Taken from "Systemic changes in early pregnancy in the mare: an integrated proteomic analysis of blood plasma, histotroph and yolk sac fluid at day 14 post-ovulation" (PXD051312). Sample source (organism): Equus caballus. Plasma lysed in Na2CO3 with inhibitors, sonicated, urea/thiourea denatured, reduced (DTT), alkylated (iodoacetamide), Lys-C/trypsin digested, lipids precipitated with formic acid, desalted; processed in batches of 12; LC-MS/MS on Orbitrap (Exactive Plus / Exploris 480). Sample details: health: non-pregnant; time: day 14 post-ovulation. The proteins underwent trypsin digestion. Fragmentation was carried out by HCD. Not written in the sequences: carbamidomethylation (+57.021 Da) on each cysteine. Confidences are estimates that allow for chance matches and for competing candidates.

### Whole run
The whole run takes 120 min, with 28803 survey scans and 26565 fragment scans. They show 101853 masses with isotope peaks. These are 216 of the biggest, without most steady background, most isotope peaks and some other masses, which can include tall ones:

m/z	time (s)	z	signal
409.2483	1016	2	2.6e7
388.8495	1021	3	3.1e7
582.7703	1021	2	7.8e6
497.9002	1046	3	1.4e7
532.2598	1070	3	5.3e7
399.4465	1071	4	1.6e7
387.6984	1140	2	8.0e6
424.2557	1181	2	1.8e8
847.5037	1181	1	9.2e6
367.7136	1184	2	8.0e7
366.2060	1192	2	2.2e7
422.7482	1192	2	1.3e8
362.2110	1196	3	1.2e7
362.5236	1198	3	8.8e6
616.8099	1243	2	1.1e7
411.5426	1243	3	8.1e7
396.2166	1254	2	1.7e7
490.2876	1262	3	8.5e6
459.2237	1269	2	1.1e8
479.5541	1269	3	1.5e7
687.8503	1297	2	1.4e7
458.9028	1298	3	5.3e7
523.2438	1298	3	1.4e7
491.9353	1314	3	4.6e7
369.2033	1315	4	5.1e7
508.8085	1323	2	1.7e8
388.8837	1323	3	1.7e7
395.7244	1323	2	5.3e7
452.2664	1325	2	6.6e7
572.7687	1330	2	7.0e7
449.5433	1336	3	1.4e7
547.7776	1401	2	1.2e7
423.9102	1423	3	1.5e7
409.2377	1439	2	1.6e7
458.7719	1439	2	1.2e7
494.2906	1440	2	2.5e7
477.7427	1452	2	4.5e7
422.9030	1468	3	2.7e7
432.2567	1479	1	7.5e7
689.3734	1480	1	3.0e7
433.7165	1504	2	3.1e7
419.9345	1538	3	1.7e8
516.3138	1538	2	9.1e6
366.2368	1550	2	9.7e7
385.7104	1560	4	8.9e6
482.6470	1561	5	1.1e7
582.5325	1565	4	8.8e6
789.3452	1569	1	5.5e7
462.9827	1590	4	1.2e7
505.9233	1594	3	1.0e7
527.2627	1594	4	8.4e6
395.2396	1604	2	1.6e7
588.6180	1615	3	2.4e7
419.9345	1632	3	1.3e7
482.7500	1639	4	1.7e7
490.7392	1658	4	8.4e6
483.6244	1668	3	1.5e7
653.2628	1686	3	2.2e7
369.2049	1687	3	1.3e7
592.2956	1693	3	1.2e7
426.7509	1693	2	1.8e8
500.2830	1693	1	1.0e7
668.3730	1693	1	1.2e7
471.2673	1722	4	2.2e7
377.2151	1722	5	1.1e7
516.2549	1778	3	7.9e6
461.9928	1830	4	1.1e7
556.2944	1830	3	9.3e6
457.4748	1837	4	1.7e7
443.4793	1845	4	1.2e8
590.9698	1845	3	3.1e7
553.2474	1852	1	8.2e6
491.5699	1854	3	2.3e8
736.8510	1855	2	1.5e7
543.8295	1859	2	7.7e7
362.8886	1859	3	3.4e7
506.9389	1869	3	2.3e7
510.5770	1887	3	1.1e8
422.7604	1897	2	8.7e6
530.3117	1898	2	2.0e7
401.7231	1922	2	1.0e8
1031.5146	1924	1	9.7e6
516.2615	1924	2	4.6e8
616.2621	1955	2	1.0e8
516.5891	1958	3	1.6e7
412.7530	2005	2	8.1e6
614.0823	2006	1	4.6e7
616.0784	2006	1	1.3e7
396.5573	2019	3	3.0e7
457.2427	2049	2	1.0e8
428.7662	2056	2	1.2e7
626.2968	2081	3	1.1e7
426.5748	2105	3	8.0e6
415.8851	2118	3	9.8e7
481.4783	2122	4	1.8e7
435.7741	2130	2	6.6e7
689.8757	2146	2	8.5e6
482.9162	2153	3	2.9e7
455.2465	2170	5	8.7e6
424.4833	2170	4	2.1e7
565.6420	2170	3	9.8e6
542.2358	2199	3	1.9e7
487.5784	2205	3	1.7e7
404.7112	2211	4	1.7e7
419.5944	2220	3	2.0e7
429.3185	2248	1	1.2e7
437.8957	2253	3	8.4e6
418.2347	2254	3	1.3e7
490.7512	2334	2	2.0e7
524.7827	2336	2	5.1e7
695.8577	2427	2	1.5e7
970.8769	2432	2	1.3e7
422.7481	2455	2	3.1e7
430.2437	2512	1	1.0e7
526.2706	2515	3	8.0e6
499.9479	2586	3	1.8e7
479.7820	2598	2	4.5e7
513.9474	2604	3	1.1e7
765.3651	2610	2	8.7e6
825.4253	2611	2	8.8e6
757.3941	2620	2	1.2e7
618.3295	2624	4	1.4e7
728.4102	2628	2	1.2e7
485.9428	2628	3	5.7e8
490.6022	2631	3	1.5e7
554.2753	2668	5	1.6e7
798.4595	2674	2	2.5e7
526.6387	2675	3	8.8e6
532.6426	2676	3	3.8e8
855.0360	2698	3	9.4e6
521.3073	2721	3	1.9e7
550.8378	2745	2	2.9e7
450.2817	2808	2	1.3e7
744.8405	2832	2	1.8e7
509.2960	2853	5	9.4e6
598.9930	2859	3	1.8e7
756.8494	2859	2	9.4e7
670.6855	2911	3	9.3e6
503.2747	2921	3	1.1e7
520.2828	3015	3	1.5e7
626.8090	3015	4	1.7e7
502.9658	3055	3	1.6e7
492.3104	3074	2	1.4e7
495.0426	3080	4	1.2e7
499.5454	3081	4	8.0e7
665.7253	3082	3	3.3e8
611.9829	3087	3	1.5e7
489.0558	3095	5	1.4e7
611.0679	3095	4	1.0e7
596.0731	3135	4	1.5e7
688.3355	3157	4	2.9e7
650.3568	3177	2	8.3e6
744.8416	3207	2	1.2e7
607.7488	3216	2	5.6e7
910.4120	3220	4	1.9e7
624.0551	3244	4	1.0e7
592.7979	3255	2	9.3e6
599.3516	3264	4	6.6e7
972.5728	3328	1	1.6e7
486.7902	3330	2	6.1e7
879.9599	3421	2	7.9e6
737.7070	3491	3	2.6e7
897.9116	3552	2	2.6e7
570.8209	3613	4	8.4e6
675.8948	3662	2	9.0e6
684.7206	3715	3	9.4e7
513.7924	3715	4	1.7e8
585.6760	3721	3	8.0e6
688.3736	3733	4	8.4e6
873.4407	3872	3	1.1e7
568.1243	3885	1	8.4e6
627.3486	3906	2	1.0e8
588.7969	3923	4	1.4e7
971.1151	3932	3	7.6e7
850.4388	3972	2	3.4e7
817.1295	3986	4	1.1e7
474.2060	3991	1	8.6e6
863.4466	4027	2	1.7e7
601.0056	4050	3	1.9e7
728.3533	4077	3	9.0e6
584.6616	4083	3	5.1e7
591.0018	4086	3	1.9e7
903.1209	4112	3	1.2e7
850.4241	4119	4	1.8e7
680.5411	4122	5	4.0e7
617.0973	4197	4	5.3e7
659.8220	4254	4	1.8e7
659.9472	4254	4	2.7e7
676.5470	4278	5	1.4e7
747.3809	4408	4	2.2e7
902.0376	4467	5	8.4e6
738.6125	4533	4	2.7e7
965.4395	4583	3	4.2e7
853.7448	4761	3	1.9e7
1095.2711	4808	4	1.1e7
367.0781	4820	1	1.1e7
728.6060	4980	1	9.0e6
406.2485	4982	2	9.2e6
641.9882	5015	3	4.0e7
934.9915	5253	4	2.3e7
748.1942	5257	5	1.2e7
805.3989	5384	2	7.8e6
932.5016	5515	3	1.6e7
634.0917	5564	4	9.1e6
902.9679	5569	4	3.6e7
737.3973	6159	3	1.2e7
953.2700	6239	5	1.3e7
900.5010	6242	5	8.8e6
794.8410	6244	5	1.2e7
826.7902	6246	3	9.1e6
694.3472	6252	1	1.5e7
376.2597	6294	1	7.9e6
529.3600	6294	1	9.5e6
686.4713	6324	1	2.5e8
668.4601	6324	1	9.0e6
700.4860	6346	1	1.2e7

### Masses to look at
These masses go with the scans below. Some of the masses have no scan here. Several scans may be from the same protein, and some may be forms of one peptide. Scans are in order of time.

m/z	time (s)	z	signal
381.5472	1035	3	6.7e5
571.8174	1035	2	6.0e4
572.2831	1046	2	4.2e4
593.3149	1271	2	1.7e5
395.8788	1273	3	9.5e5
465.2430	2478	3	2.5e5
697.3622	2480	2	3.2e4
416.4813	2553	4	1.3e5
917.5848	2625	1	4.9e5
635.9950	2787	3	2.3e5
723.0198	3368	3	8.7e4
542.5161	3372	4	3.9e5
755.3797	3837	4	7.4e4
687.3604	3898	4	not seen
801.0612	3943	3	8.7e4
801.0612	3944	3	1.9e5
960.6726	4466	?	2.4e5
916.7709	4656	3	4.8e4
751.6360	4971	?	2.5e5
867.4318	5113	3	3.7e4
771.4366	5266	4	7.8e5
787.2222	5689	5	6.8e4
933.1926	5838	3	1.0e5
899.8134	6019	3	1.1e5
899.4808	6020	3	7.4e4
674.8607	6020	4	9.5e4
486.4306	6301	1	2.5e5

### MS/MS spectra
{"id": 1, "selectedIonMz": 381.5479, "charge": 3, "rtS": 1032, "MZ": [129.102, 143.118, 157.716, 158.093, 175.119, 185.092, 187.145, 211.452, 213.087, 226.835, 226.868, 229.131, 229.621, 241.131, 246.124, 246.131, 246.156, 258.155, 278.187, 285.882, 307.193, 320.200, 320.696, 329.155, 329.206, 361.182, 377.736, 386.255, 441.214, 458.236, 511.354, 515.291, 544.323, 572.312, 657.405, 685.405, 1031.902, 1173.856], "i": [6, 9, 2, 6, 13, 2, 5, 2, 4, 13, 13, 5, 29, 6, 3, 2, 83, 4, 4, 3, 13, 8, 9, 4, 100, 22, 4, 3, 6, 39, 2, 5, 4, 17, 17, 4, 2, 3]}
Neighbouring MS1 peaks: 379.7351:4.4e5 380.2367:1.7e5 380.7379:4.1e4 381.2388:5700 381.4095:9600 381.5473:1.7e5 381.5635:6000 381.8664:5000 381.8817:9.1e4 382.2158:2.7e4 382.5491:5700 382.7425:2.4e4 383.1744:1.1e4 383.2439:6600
Ions assigned: 175.119 (y1 +R) | 246.156 (y2 +A) | 361.182 (y3 +D) | 458.236 (y4 +P) | 229.621 (y4 2+) | 258.155 (b2 +TR) | 386.255 (b3 +K) | 515.291 (b4 +E) | 572.312 (b5 +G) | 685.405 (b6 +I) | 158.093 (y1-NH3) | 229.131 (y2-NH3) | 441.214 (y4-NH3) | 241.131 (b2-NH3) | 544.323 (a5) | 657.405 (a6) | 185.092 (int PD-CO) | 213.087 (int PD)
Matches:
* TRKEGIPDAR (prob. 0.99)

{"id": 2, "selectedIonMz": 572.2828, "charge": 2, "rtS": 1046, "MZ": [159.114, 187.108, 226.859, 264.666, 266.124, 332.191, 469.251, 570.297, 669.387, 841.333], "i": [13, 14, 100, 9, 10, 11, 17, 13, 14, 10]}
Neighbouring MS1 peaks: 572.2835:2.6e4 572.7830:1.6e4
Ions assigned: 332.191 (y3 +QGK) | 469.251 (y4 +H) | 570.297 (y5 +T) | 187.108 (b2 +VS) | 159.114 (a2)
Matches:
* VSCQVTHQGK (prob. 0.90)

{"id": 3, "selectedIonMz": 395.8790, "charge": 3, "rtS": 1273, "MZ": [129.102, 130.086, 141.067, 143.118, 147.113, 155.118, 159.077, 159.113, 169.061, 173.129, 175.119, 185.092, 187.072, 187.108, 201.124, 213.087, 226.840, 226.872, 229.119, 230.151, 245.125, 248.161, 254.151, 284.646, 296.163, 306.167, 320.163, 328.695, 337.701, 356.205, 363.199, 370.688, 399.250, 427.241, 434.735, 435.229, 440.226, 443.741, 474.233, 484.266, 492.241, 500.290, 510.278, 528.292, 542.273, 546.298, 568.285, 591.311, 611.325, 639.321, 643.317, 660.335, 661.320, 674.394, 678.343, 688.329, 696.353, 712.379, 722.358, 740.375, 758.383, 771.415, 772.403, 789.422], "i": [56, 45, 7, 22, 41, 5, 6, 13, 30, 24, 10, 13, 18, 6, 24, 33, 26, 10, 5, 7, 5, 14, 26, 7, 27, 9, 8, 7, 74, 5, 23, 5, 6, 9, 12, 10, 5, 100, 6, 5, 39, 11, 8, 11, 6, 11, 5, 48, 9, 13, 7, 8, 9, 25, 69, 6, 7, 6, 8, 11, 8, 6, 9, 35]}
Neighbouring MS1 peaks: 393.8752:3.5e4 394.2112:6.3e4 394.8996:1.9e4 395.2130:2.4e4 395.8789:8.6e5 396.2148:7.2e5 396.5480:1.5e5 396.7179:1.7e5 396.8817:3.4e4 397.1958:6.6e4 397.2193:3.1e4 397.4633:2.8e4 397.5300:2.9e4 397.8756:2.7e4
Ions assigned: 147.113 (y1 +K) | 248.161 (y2 +T) | 674.394 (y6) | 337.701 (y6 2+) | 789.422 (y7 +D) | 443.741 (y8 2+ +P) | 296.163 (y8 3+) | 187.072 (b2 +EG) | 129.102 (y1-H2O) | 130.086 (y1-NH3) | 230.151 (y2-H2O) | 328.695 (y6-H2O 2+) | 771.415 (y7-H2O) | 772.403 (y7-NH3) | 434.735 (y8-H2O 2+) | 435.229 (y8-NH3 2+) | 169.061 (b2-H2O) | 159.077 (a2) | 185.092 (int PD-CO) | 213.087 (int PD) | 356.205 (int ARQ) | 427.241 (int ARQA) | 440.226 (int PDAR) | 568.285 (int PDARQ) | 639.321 (int PDARQA)
Matches:
* EGIPDARQATK (prob. 0.99)

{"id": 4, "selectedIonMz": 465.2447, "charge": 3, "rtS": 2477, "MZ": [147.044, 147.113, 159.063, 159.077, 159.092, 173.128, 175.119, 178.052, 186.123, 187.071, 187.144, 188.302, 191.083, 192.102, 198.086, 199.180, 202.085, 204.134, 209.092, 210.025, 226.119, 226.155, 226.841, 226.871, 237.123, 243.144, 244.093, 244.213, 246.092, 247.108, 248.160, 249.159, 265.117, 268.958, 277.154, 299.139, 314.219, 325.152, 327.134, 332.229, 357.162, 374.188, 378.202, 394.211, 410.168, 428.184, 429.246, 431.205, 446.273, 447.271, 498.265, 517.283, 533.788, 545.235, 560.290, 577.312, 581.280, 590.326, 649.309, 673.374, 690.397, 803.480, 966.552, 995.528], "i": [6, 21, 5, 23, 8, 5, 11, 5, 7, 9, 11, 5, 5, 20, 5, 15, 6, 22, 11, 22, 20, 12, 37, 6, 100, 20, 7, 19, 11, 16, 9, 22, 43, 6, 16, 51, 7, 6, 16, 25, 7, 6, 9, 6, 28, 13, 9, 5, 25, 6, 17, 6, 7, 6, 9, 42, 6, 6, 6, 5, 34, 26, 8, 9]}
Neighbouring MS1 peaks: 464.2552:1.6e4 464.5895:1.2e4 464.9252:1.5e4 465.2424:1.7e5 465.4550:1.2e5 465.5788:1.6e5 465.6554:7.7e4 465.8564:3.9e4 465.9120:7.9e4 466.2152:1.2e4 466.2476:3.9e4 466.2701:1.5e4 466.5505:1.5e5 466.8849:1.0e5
Ions assigned: 147.113 (y1 +K) | 204.134 (y2 +G) | 332.229 (y3 +K) | 446.273 (y4 +N) | 577.312 (y5 +M) | 690.397 (y6 +I) | 803.480 (y7 +L) | 966.552 (y8 +Y) | 327.134 (b2 +YY) | 428.184 (b3 +T) | 186.123 (y2-H2O) | 314.219 (y3-H2O) | 429.246 (y4-NH3) | 560.290 (y5-NH3) | 673.374 (y6-NH3) | 410.168 (b3-H2O) | 299.139 (a2) | 374.188 (int MNK) | 378.202 (int TYL) | 431.205 (int MNKG)
Matches:
* YYTYLIMNKGK (prob. 0.99)

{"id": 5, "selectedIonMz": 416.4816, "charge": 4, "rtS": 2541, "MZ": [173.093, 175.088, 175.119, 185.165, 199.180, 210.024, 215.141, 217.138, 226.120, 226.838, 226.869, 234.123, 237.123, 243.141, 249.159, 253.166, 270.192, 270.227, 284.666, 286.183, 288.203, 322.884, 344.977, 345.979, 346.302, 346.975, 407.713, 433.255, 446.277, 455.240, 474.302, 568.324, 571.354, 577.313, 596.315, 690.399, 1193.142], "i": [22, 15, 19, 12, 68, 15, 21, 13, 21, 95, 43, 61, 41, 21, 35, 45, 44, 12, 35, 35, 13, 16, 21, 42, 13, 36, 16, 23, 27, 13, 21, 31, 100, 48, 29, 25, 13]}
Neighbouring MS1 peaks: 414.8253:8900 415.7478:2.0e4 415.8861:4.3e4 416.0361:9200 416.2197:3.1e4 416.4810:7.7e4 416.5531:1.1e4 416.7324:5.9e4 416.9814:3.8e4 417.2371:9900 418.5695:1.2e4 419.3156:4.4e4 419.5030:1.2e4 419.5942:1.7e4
Relative to scan 4, this peptide measures about 269.19 Da heavier. Shared peaks include that scan's y4, y5 and y6. Shifted by that mass: that scan's b2 to 596.315 (b4 here).
Ions assigned: 446.277 (y4) | 577.313 (y5 +M) | 690.399 (y6 +I) | 270.192 (b2 +IR) | 433.255 (b3 +Y) | 596.315 (b4 +Y) | 253.166 (b2-NH3) | 568.324 (a4)
Matches:
* IRYYTYLIMNKGK (prob. 0.99)

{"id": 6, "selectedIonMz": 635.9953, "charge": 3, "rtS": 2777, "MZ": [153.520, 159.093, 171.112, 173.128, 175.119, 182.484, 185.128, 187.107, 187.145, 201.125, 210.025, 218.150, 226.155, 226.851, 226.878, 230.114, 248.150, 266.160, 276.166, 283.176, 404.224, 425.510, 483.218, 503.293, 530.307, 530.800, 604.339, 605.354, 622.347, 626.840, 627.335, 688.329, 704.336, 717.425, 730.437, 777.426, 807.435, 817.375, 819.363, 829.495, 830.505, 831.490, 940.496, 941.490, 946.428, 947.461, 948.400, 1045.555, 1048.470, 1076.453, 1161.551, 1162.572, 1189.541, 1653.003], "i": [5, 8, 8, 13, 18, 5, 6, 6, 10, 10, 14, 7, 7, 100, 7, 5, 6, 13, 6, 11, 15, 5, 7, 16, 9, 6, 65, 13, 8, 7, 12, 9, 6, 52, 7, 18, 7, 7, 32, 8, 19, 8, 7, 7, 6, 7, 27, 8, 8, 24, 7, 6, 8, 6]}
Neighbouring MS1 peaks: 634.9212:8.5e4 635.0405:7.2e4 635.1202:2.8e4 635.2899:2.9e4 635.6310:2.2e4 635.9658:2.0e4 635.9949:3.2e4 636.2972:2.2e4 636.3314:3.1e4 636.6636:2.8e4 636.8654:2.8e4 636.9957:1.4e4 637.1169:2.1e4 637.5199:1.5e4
Ions assigned: 175.119 (y1 +R) | 276.166 (y2 +T) | 404.224 (y3 +Q) | 503.293 (y4 +V) | 604.339 (y5 +T) | 717.425 (y6 +L) | 830.505 (y7 +L) | 704.336 (b6) | 819.363 (b7 +D) | 948.400 (b8 +E) | 1076.453 (b9 +Q) | 1189.541 (b10 +L) | 1048.470 (a9) | 1161.551 (a10)
Matches:
* MSTREVDEQLLTVQTR (prob. 0.99)

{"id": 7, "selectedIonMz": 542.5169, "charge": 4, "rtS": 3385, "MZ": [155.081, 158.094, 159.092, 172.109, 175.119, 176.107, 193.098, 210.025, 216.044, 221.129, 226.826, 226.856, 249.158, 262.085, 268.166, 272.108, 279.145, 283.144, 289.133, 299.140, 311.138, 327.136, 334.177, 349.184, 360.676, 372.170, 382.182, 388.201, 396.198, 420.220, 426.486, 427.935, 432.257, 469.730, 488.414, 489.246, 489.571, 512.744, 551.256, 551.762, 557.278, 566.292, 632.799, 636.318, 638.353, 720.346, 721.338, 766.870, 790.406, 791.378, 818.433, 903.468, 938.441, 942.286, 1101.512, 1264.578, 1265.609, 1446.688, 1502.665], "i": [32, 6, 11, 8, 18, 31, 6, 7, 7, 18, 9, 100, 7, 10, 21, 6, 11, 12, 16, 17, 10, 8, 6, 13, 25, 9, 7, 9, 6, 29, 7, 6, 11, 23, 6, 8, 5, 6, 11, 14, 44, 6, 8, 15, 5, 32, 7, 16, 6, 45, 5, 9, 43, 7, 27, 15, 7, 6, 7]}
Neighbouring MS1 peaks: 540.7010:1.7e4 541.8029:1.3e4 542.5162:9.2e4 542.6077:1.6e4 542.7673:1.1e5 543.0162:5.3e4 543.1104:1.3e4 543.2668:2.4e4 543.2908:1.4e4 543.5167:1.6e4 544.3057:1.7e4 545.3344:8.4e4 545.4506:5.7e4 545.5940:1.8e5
Ions assigned: 175.119 (y1 +R) | 349.184 (y3 +SS) | 420.220 (y4 +A) | 557.278 (y5 +H) | 279.145 (y5 2+) | 720.346 (y6 +Y) | 360.676 (y6 2+) | 791.378 (y7 +A) | 396.198 (y7 2+) | 938.441 (y8 +F) | 469.730 (y8 2+) | 1101.512 (y9 +Y) | 551.256 (y9 2+) | 1264.578 (y10 +Y) | 632.799 (y10 2+) | 636.318 (b5) | 790.406 (b7 +PG) | 903.468 (b8 +L) | 158.094 (y1-NH3) | 221.129 (a2) | 155.081 (int PG) | 262.085 (int TC) | 268.166 (int PGL) | 283.144 (int YF-CO) | 289.133 (int CK) | 299.140 (int YY-CO) | 311.138 (int YF) | 327.136 (int YY) | 334.177 (int GLY) | 372.170 (int AYH) | 388.201 (int CKV) | 489.246 (int TCKV) | 551.762 (y9 2+ isotope)
Matches:
* FTCKVPGLYYFAYHASSR (prob. 0.99)

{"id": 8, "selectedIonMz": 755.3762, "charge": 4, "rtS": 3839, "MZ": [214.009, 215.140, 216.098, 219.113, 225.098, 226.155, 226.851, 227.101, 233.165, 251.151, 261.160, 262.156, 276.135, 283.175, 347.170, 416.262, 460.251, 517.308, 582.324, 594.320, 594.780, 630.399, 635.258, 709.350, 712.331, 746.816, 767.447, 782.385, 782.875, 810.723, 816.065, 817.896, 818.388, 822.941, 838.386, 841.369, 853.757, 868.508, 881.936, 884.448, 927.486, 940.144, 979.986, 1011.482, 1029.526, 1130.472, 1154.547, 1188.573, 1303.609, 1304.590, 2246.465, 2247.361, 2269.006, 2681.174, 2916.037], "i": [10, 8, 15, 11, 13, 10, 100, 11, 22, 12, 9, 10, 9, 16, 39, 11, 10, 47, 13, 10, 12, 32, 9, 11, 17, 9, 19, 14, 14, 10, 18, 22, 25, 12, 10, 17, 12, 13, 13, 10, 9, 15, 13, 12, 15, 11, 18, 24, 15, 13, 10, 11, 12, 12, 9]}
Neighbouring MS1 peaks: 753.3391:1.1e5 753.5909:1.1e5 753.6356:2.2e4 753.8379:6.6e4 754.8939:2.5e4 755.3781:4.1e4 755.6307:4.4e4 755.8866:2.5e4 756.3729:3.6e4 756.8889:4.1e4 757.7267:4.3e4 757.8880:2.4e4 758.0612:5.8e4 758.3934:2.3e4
Ions assigned: 416.262 (y3 +QLR) | 517.308 (y4 +T) | 630.399 (y5 +I) | 767.447 (y6 +H) | 868.508 (y7 +T) | 1188.573 (y9 +CC) | 594.780 (y9 2+) | 1303.609 (y10 +D) | 782.385 (y12 2+ +FL) | 817.896 (y13 2+ +A) | 881.936 (y14 2+ +K) | 1011.482 (y16 2+ +CV) | 1154.547 (y19 2+ +SQA) | 940.144 (y23 3+) | 347.170 (b3 +AQF) | 460.251 (b4 +I)
Matches:
* AQFILHSQACVKAFLDCCTHITQLR as its M+1 isotope (prob. 0.95)

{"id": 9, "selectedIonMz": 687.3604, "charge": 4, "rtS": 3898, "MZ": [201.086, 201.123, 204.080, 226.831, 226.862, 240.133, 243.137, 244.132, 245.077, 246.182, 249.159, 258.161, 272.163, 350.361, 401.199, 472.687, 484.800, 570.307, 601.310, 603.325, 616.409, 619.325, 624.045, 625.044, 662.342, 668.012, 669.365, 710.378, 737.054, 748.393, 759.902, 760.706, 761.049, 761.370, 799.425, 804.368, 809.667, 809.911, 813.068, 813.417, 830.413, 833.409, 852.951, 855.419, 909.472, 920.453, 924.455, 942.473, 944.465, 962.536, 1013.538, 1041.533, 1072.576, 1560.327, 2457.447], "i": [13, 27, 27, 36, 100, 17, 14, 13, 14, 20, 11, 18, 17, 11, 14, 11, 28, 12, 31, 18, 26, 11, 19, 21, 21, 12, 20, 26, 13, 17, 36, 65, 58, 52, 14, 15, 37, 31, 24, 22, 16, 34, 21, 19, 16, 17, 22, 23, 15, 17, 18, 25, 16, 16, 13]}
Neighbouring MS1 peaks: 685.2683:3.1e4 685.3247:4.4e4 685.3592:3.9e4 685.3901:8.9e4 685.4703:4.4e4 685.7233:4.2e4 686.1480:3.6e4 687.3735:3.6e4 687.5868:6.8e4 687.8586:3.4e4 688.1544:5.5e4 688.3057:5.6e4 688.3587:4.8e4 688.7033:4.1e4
Ions assigned: 246.182 (y2 +VK) | 616.409 (y6) | 962.536 (y9 +SCV) | 603.325 (y11 2+ +KD) | 710.378 (y13 2+ +DV) | 759.902 (y14 2+ +V) | 852.951 (y15 2+ +W) | 570.307 (b5) | 669.365 (b6 +V) | 855.419 (b8 +AD) | 942.473 (b9 +S) | 1041.533 (b10 +V) | 924.455 (b9-H2O) | 1013.538 (a10) | 272.163 (int GTL)
Matches:
* GQREVVADSVWVDVKDSCVGTLVVK as its M+1 isotope (prob. 0.90)

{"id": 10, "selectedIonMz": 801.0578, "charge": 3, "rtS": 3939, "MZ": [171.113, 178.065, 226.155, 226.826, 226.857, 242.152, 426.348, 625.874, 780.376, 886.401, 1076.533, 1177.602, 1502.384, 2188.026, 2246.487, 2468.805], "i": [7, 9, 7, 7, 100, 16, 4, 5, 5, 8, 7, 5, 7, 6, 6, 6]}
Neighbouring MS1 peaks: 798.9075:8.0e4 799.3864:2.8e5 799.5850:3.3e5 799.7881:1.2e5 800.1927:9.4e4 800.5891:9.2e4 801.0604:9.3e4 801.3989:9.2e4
Ions assigned: 780.376 (y15 2+) | 886.401 (y17 2+ +PD) | 171.113 (b2 +LG) | 242.152 (b3 +A) | 1076.533 (b10)
Matches:
* LGALFQPDSFIHGNSGAGNNWAK (prob. 0.60)

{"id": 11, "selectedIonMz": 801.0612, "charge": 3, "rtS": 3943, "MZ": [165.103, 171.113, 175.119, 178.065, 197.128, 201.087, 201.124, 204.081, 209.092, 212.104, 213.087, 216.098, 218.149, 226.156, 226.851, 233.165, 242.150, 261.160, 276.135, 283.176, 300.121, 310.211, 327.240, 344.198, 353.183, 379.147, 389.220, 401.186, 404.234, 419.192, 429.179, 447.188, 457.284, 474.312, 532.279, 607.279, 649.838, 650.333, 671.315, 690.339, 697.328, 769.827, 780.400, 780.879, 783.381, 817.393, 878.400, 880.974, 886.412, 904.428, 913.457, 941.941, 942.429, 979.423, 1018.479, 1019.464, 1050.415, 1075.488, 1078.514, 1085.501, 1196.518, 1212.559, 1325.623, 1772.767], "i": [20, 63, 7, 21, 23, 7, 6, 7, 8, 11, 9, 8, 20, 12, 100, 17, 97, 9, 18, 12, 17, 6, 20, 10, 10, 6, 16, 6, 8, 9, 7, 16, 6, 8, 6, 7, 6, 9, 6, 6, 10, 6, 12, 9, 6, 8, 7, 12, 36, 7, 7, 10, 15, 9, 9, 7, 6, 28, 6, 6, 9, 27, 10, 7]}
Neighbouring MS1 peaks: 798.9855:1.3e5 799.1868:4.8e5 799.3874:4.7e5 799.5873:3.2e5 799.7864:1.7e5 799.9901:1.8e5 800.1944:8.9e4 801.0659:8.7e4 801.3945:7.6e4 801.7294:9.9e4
Ions assigned: 218.149 (y2 +AK) | 404.234 (y3 +W) | 817.393 (y8) | 904.428 (y9 +S) | 1018.479 (y10 +N) | 1075.488 (y11 +G) | 1212.559 (y12 +H) | 1325.623 (y13 +I) | 886.412 (y17 2+) | 171.113 (b2 +LG) | 242.150 (b3 +A) | 201.124 (y2-NH3) | 941.941 (y18-NH3 2+) | 216.098 (int SGA) | 300.121 (int PDS) | 389.220 (int LFQ) | 447.188 (int PDSF) | 697.328 (int PDSFIH)
Matches:
* LGALFQPDSFIHGNSGAGNNWAK (prob. 0.98)

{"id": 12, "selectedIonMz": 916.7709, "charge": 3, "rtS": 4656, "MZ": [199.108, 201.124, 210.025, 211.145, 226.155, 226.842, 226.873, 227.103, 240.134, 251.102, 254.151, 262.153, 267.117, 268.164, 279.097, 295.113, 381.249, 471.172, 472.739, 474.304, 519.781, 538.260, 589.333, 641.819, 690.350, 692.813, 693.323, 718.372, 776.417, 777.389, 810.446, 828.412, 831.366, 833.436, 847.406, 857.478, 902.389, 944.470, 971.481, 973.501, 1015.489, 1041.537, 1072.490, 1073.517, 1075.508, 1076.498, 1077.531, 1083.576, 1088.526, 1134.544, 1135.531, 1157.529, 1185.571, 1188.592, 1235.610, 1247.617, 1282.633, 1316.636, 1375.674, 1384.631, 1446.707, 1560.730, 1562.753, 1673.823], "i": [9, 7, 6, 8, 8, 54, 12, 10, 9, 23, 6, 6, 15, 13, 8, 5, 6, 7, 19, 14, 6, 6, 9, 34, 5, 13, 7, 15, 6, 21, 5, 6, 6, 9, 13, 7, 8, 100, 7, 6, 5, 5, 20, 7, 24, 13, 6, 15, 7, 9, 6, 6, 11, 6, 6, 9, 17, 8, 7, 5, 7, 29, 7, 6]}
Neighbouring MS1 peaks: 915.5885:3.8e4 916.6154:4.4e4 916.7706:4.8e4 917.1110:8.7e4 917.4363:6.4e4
Ions assigned: 262.153 (y2 +SR) | 474.304 (y4 +IV) | 589.333 (y5 +D) | 718.372 (y6 +E) | 847.406 (y7 +E) | 944.470 (y8 +P) | 472.739 (y8 2+) | 1075.508 (y9 +M) | 538.260 (y9 2+) | 1188.592 (y10 +I) | 1235.610 (y22 2+) | 279.097 (b2 +DY) | 973.501 (b9) | 1088.526 (b10 +D) | 1316.636 (b12 +LD) | 1560.730 (b14 +ED) | 1673.823 (b15 +I) | 828.412 (b15-H2O 2+) | 251.102 (a2) | 199.108 (int PE-CO) | 211.145 (int PL) | 227.103 (int PE) | 268.164 (int PLG) | 381.249 (int PLGL) | 471.172 (int PEED)
Matches:
* DYPLGLARSDLDEDIMPEEDIVSR (prob. 0.99)

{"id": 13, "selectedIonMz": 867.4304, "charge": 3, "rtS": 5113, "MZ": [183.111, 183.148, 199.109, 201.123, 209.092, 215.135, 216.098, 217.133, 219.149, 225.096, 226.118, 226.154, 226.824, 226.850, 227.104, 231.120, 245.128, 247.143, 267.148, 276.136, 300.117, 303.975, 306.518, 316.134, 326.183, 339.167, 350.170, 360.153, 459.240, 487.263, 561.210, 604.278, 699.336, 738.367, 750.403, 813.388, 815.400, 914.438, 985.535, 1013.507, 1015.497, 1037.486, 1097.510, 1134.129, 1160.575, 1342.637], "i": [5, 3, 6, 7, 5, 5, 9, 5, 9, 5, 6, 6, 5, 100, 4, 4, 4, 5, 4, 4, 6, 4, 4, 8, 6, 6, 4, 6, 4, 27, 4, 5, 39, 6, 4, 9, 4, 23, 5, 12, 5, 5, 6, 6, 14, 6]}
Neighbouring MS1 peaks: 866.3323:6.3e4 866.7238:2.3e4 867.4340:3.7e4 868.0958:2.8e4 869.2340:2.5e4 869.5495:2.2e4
Ions assigned: 487.263 (y5) | 699.336 (y7 +PD) | 350.170 (y7 2+) | 813.388 (y8 +N) | 914.438 (y9 +T) | 1013.507 (y10 +V) | 1160.575 (y11 +F) | 738.367 (b6) | 1097.510 (b9 +PFD) | 326.183 (y3-NH3) | 267.148 (a2) | 316.134 (int PAM[Oxidation]) | 604.278 (int PFDLM)
Matches:
* FFKPAM[Oxidation]PFDLMVFVTNPDGSPAR (prob. 0.90)

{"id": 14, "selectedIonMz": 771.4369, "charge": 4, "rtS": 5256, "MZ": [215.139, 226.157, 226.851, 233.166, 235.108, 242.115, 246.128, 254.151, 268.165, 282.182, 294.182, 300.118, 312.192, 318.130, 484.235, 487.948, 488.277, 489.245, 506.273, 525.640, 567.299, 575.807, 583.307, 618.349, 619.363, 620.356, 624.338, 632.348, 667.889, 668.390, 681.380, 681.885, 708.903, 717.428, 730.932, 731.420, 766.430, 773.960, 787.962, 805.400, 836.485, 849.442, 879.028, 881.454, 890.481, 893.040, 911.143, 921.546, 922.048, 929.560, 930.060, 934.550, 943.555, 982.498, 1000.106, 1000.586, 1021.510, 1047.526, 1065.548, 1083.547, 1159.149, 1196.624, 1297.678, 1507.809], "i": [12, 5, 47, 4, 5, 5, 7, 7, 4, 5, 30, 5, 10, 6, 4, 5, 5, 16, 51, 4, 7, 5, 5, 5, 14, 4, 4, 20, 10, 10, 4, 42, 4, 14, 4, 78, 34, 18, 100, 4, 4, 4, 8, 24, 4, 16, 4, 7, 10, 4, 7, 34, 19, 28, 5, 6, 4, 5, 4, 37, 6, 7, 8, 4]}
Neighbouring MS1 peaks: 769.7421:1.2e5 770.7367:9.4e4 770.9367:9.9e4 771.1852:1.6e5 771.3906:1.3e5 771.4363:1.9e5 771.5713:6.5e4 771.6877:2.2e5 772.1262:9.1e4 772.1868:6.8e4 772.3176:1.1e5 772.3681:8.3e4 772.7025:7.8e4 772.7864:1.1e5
Ions assigned: 506.273 (y4) | 619.363 (y5 +I) | 766.430 (y6 +F) | 881.454 (y7 +D) | 982.498 (y8 +T) | 1083.547 (y9 +T) | 1196.624 (y10 +I) | 1297.678 (y11 +T) | 1507.809 (y13 +PL) | 668.390 (b6) | 575.807 (b11 2+) | 632.348 (b12 2+ +L) | 681.885 (b13 2+ +V) | 731.420 (b14 2+ +V) | 487.948 (b14 3+) | 787.962 (b15 2+ +L) | 525.640 (b15 3+) | 836.485 (b16 2+ +P) | 893.040 (b17 2+ +L) | 943.555 (b18 2+ +T) | 1000.106 (b19 2+ +I) | 489.245 (y4-NH3) | 1065.548 (y9-H2O) | 567.299 (b11-NH3 2+) | 934.550 (b18-H2O 2+) | 215.139 (int LT) | 235.108 (int SF) | 294.182 (int PLT-H2O) | 300.118 (int TTD-H2O) | 312.192 (int PLT) | 318.130 (int TTD)
Matches:
* AGRQVREPGQALVVLPLTITTDFIPSFR as its M+1 isotope (prob. 0.99)

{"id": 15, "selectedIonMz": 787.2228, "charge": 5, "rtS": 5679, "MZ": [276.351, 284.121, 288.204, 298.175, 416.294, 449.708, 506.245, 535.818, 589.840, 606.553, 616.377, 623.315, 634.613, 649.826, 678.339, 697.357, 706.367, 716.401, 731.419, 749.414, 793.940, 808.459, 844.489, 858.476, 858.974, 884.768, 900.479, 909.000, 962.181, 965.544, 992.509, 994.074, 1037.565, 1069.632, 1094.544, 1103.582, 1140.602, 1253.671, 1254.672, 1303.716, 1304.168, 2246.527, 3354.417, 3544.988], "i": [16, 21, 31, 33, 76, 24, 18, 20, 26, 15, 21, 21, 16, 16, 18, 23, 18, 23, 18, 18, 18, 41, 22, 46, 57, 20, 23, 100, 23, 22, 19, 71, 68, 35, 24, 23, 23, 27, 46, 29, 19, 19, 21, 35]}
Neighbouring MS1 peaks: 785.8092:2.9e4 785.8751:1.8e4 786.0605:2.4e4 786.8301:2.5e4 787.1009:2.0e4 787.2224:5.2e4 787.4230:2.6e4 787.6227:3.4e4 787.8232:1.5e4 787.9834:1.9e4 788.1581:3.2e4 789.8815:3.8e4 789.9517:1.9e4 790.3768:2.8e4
Ions assigned: 416.294 (y3 +LRK) | 716.401 (y6 +NAD) | 858.476 (y15 2+) | 909.000 (y16 2+ +T) | 965.544 (y17 2+ +I) | 1037.565 (y19 2+ +SG) | 1253.671 (y23 2+) | 900.479 (y16-NH3 2+) | 298.175 (b3-H2O) | 858.974 (y15 2+ isotope)
Matches:
* LTTPTYGDLNHLVSLTMSGITTSLRFPGQLNADLRK as its M+1 isotope (prob. 0.60)

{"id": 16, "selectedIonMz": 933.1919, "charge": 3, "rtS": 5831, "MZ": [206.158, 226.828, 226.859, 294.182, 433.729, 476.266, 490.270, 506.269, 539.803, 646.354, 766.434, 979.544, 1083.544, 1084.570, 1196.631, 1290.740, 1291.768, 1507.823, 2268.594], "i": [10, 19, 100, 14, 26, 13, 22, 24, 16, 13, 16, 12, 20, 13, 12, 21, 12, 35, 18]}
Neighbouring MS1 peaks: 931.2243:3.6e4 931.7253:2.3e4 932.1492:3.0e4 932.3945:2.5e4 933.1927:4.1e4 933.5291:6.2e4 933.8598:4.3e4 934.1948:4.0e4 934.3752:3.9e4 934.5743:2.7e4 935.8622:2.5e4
Ions assigned: 506.269 (y4) | 766.434 (y6 +FI) | 1083.544 (y9 +TTD) | 1196.631 (y10 +I) | 1507.823 (y13 +PLT) | 433.729 (b8 2+) | 979.544 (b9 +L) | 490.270 (b9 2+) | 539.803 (b10 2+ +V) | 1290.740 (b12 +VL)
Matches:
* QVREPGQALVVLPLTITTDFIPSFR (prob. 0.90)

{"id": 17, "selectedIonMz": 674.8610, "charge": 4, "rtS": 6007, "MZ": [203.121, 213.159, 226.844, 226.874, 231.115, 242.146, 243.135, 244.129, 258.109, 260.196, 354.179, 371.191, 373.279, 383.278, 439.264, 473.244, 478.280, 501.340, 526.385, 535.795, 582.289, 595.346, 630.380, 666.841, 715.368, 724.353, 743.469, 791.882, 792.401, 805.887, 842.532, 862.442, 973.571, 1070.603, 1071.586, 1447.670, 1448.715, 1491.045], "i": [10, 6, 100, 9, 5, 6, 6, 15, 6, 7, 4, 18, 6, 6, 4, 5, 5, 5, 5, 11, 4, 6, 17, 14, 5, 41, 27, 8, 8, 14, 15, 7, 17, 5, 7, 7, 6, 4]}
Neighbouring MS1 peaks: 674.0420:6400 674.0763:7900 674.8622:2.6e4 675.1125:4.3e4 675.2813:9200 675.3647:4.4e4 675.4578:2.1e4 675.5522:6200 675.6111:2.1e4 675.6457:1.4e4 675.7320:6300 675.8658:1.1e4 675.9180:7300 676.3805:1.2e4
Ions assigned: 260.196 (y2 +IK) | 373.279 (y3 +I) | 501.340 (y4 +Q) | 630.380 (y5 +E) | 743.469 (y6 +I) | 842.532 (y7 +V) | 973.571 (y8 +M) | 383.278 (b3 +LLR) | 478.280 (b8 2+) | 535.795 (b9 2+ +D) | 666.841 (b11 2+ +FD) | 724.353 (b12 2+ +D) | 805.887 (b13 2+ +Y) | 862.442 (b14 2+ +I) | 203.121 (int MV-CO) | 213.159 (int VI) | 231.115 (int MV) | 243.135 (int EL) | 258.109 (int EQ) | 371.191 (int IEQ) | 473.244 (int MVIE)
Matches:
* LLRKELSDDFDDYIMVIEQIIK (prob. 0.99)

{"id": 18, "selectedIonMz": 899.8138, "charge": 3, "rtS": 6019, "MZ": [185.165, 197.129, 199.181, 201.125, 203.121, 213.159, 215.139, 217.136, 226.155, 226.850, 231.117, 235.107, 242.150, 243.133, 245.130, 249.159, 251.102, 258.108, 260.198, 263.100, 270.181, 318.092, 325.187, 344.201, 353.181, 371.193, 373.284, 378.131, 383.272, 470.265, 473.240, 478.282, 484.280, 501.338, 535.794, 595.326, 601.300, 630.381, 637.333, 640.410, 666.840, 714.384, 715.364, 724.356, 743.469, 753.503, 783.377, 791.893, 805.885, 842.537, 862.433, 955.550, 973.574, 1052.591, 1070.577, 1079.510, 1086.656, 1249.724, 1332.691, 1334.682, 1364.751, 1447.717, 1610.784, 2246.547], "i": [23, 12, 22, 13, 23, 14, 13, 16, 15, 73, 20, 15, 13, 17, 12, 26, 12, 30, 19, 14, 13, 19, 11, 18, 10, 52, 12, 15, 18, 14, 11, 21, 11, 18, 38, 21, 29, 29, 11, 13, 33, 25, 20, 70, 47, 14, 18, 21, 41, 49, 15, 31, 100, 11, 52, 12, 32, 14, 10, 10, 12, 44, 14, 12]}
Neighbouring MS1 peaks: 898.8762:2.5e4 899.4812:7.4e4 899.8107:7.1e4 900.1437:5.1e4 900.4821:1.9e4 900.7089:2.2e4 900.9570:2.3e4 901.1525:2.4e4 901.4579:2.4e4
Ions assigned: 260.198 (y2 +IK) | 373.284 (y3 +I) | 501.338 (y4 +Q) | 630.381 (y5 +E) | 743.469 (y6 +I) | 842.537 (y7 +V) | 973.574 (y8 +M) | 1086.656 (y9 +I) | 1249.724 (y10 +Y) | 1364.751 (y11 +D) | 383.272 (b3 +LLR) | 640.410 (b5 +KE) | 753.503 (b6 +L) | 955.550 (b8 +SD) | 478.282 (b8 2+) | 1070.577 (b9 +D) | 535.794 (b9 2+) | 1332.691 (b11 +FD) | 666.840 (b11 2+) | 1447.717 (b12 +D) | 724.356 (b12 2+) | 1610.784 (b13 +Y) | 805.885 (b13 2+) | 862.433 (b14 2+ +I) | 1052.591 (b9-H2O) | 715.364 (b12-H2O 2+) | 199.181 (a2) | 185.165 (int VI-CO) | 201.125 (int LS) | 203.121 (int MV-CO) | 213.159 (int VI) | 215.139 (int EL-CO) | 217.136 (int IM-CO) | 231.117 (int MV) | 235.107 (int DF-CO) | 242.150 (int QI) | 243.133 (int EL) | 245.130 (int IM) | 258.108 (int EQ) | 263.100 (int DF) | 318.092 (int SDD) | 344.201 (int IMV) | 353.181 (int IEQ-H2O) | 371.193 (int IEQ) | 378.131 (int DDF) | 473.240 (int MVIE)
Matches:
* LLRKELSDDFDDYIMVIEQIIK as its M+1 isotope (prob. 0.99)

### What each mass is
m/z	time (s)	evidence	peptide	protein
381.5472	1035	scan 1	TRKEGIPDAR	Complement C3 (A0A9L0RG95)
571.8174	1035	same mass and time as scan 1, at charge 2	TRKEGIPDAR	Complement C3 (A0A9L0RG95)
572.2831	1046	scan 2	VSCQVTHQGK	IGL
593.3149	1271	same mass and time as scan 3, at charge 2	EGIPDARQATK	Complement C3 (A0A9L0RG95)
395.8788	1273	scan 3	EGIPDARQATK	Complement C3 (A0A9L0RG95)
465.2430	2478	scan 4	YYTYLIMNKGK	Complement C3 (A0A9L0RG95)
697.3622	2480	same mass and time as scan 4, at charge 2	YYTYLIMNKGK	Complement C3 (A0A9L0RG95)
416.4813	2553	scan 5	IRYYTYLIMNKGK	Complement C3 (A0A9L0RG95)
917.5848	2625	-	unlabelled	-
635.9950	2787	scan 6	MSTREVDEQLLTVQTR	TUBB1
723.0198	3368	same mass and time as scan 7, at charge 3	FTCKVPGLYYFAYHASSR	C1QB
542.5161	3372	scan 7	FTCKVPGLYYFAYHASSR	C1QB
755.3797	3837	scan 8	AQFILHSQACVKAFLDCCTHITQLR as its M+1 isotope	Complement C3 (A0A9L0RG95)
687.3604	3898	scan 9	GQREVVADSVWVDVKDSCVGTLVVK as its M+1 isotope	Complement C3 (A0A9L0RG95)
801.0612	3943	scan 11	LGALFQPDSFIHGNSGAGNNWAK	TUBB1
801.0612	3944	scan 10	LGALFQPDSFIHGNSGAGNNWAK (uncertain)	TUBB1, if the peptide is right
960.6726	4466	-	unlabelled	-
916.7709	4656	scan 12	DYPLGLARSDLDEDIMPEEDIVSR	Complement C3 (A0A9L0RG95)
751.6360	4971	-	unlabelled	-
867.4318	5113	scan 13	FFKPAM[Oxidation]PFDLMVFVTNPDGSPAR	Complement C3 (A0A9L0RG95)
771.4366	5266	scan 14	AGRQVREPGQALVVLPLTITTDFIPSFR as its M+1 isotope	Complement C3 (A0A9L0RG95)
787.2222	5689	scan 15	LTTPTYGDLNHLVSLTMSGITTSLRFPGQLNADLRK as its M+1 isotope (uncertain)	TUBB1, if the peptide is right
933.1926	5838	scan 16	QVREPGQALVVLPLTITTDFIPSFR	Complement C3 (A0A9L0RG95)
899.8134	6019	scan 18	LLRKELSDDFDDYIMVIEQIIK as its M+1 isotope	Complement C3 (A0A9L0RG95)
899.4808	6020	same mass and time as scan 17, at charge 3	LLRKELSDDFDDYIMVIEQIIK	Complement C3 (A0A9L0RG95)
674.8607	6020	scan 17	LLRKELSDDFDDYIMVIEQIIK	Complement C3 (A0A9L0RG95)
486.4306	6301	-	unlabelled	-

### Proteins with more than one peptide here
- Scans 1, 3, 4, 5, 8, 9, 12, 13, 14, 16, 17 and 18: 11 peptides of Complement C3 (C3, A0A9L0RG95). These scans cover residues 436-458, 498-511, 559-571, 575-602, 614-638, 784-808, 814-837 and 1622-1643 of its 1736 residues.
- Scans 6 and 11: 2 peptides of Tubulin beta chain (TUBB1, F6Q666). These scans cover residues 81-103 and 321-336 of its 451 residues. Scans 10 and 15 may belong here too.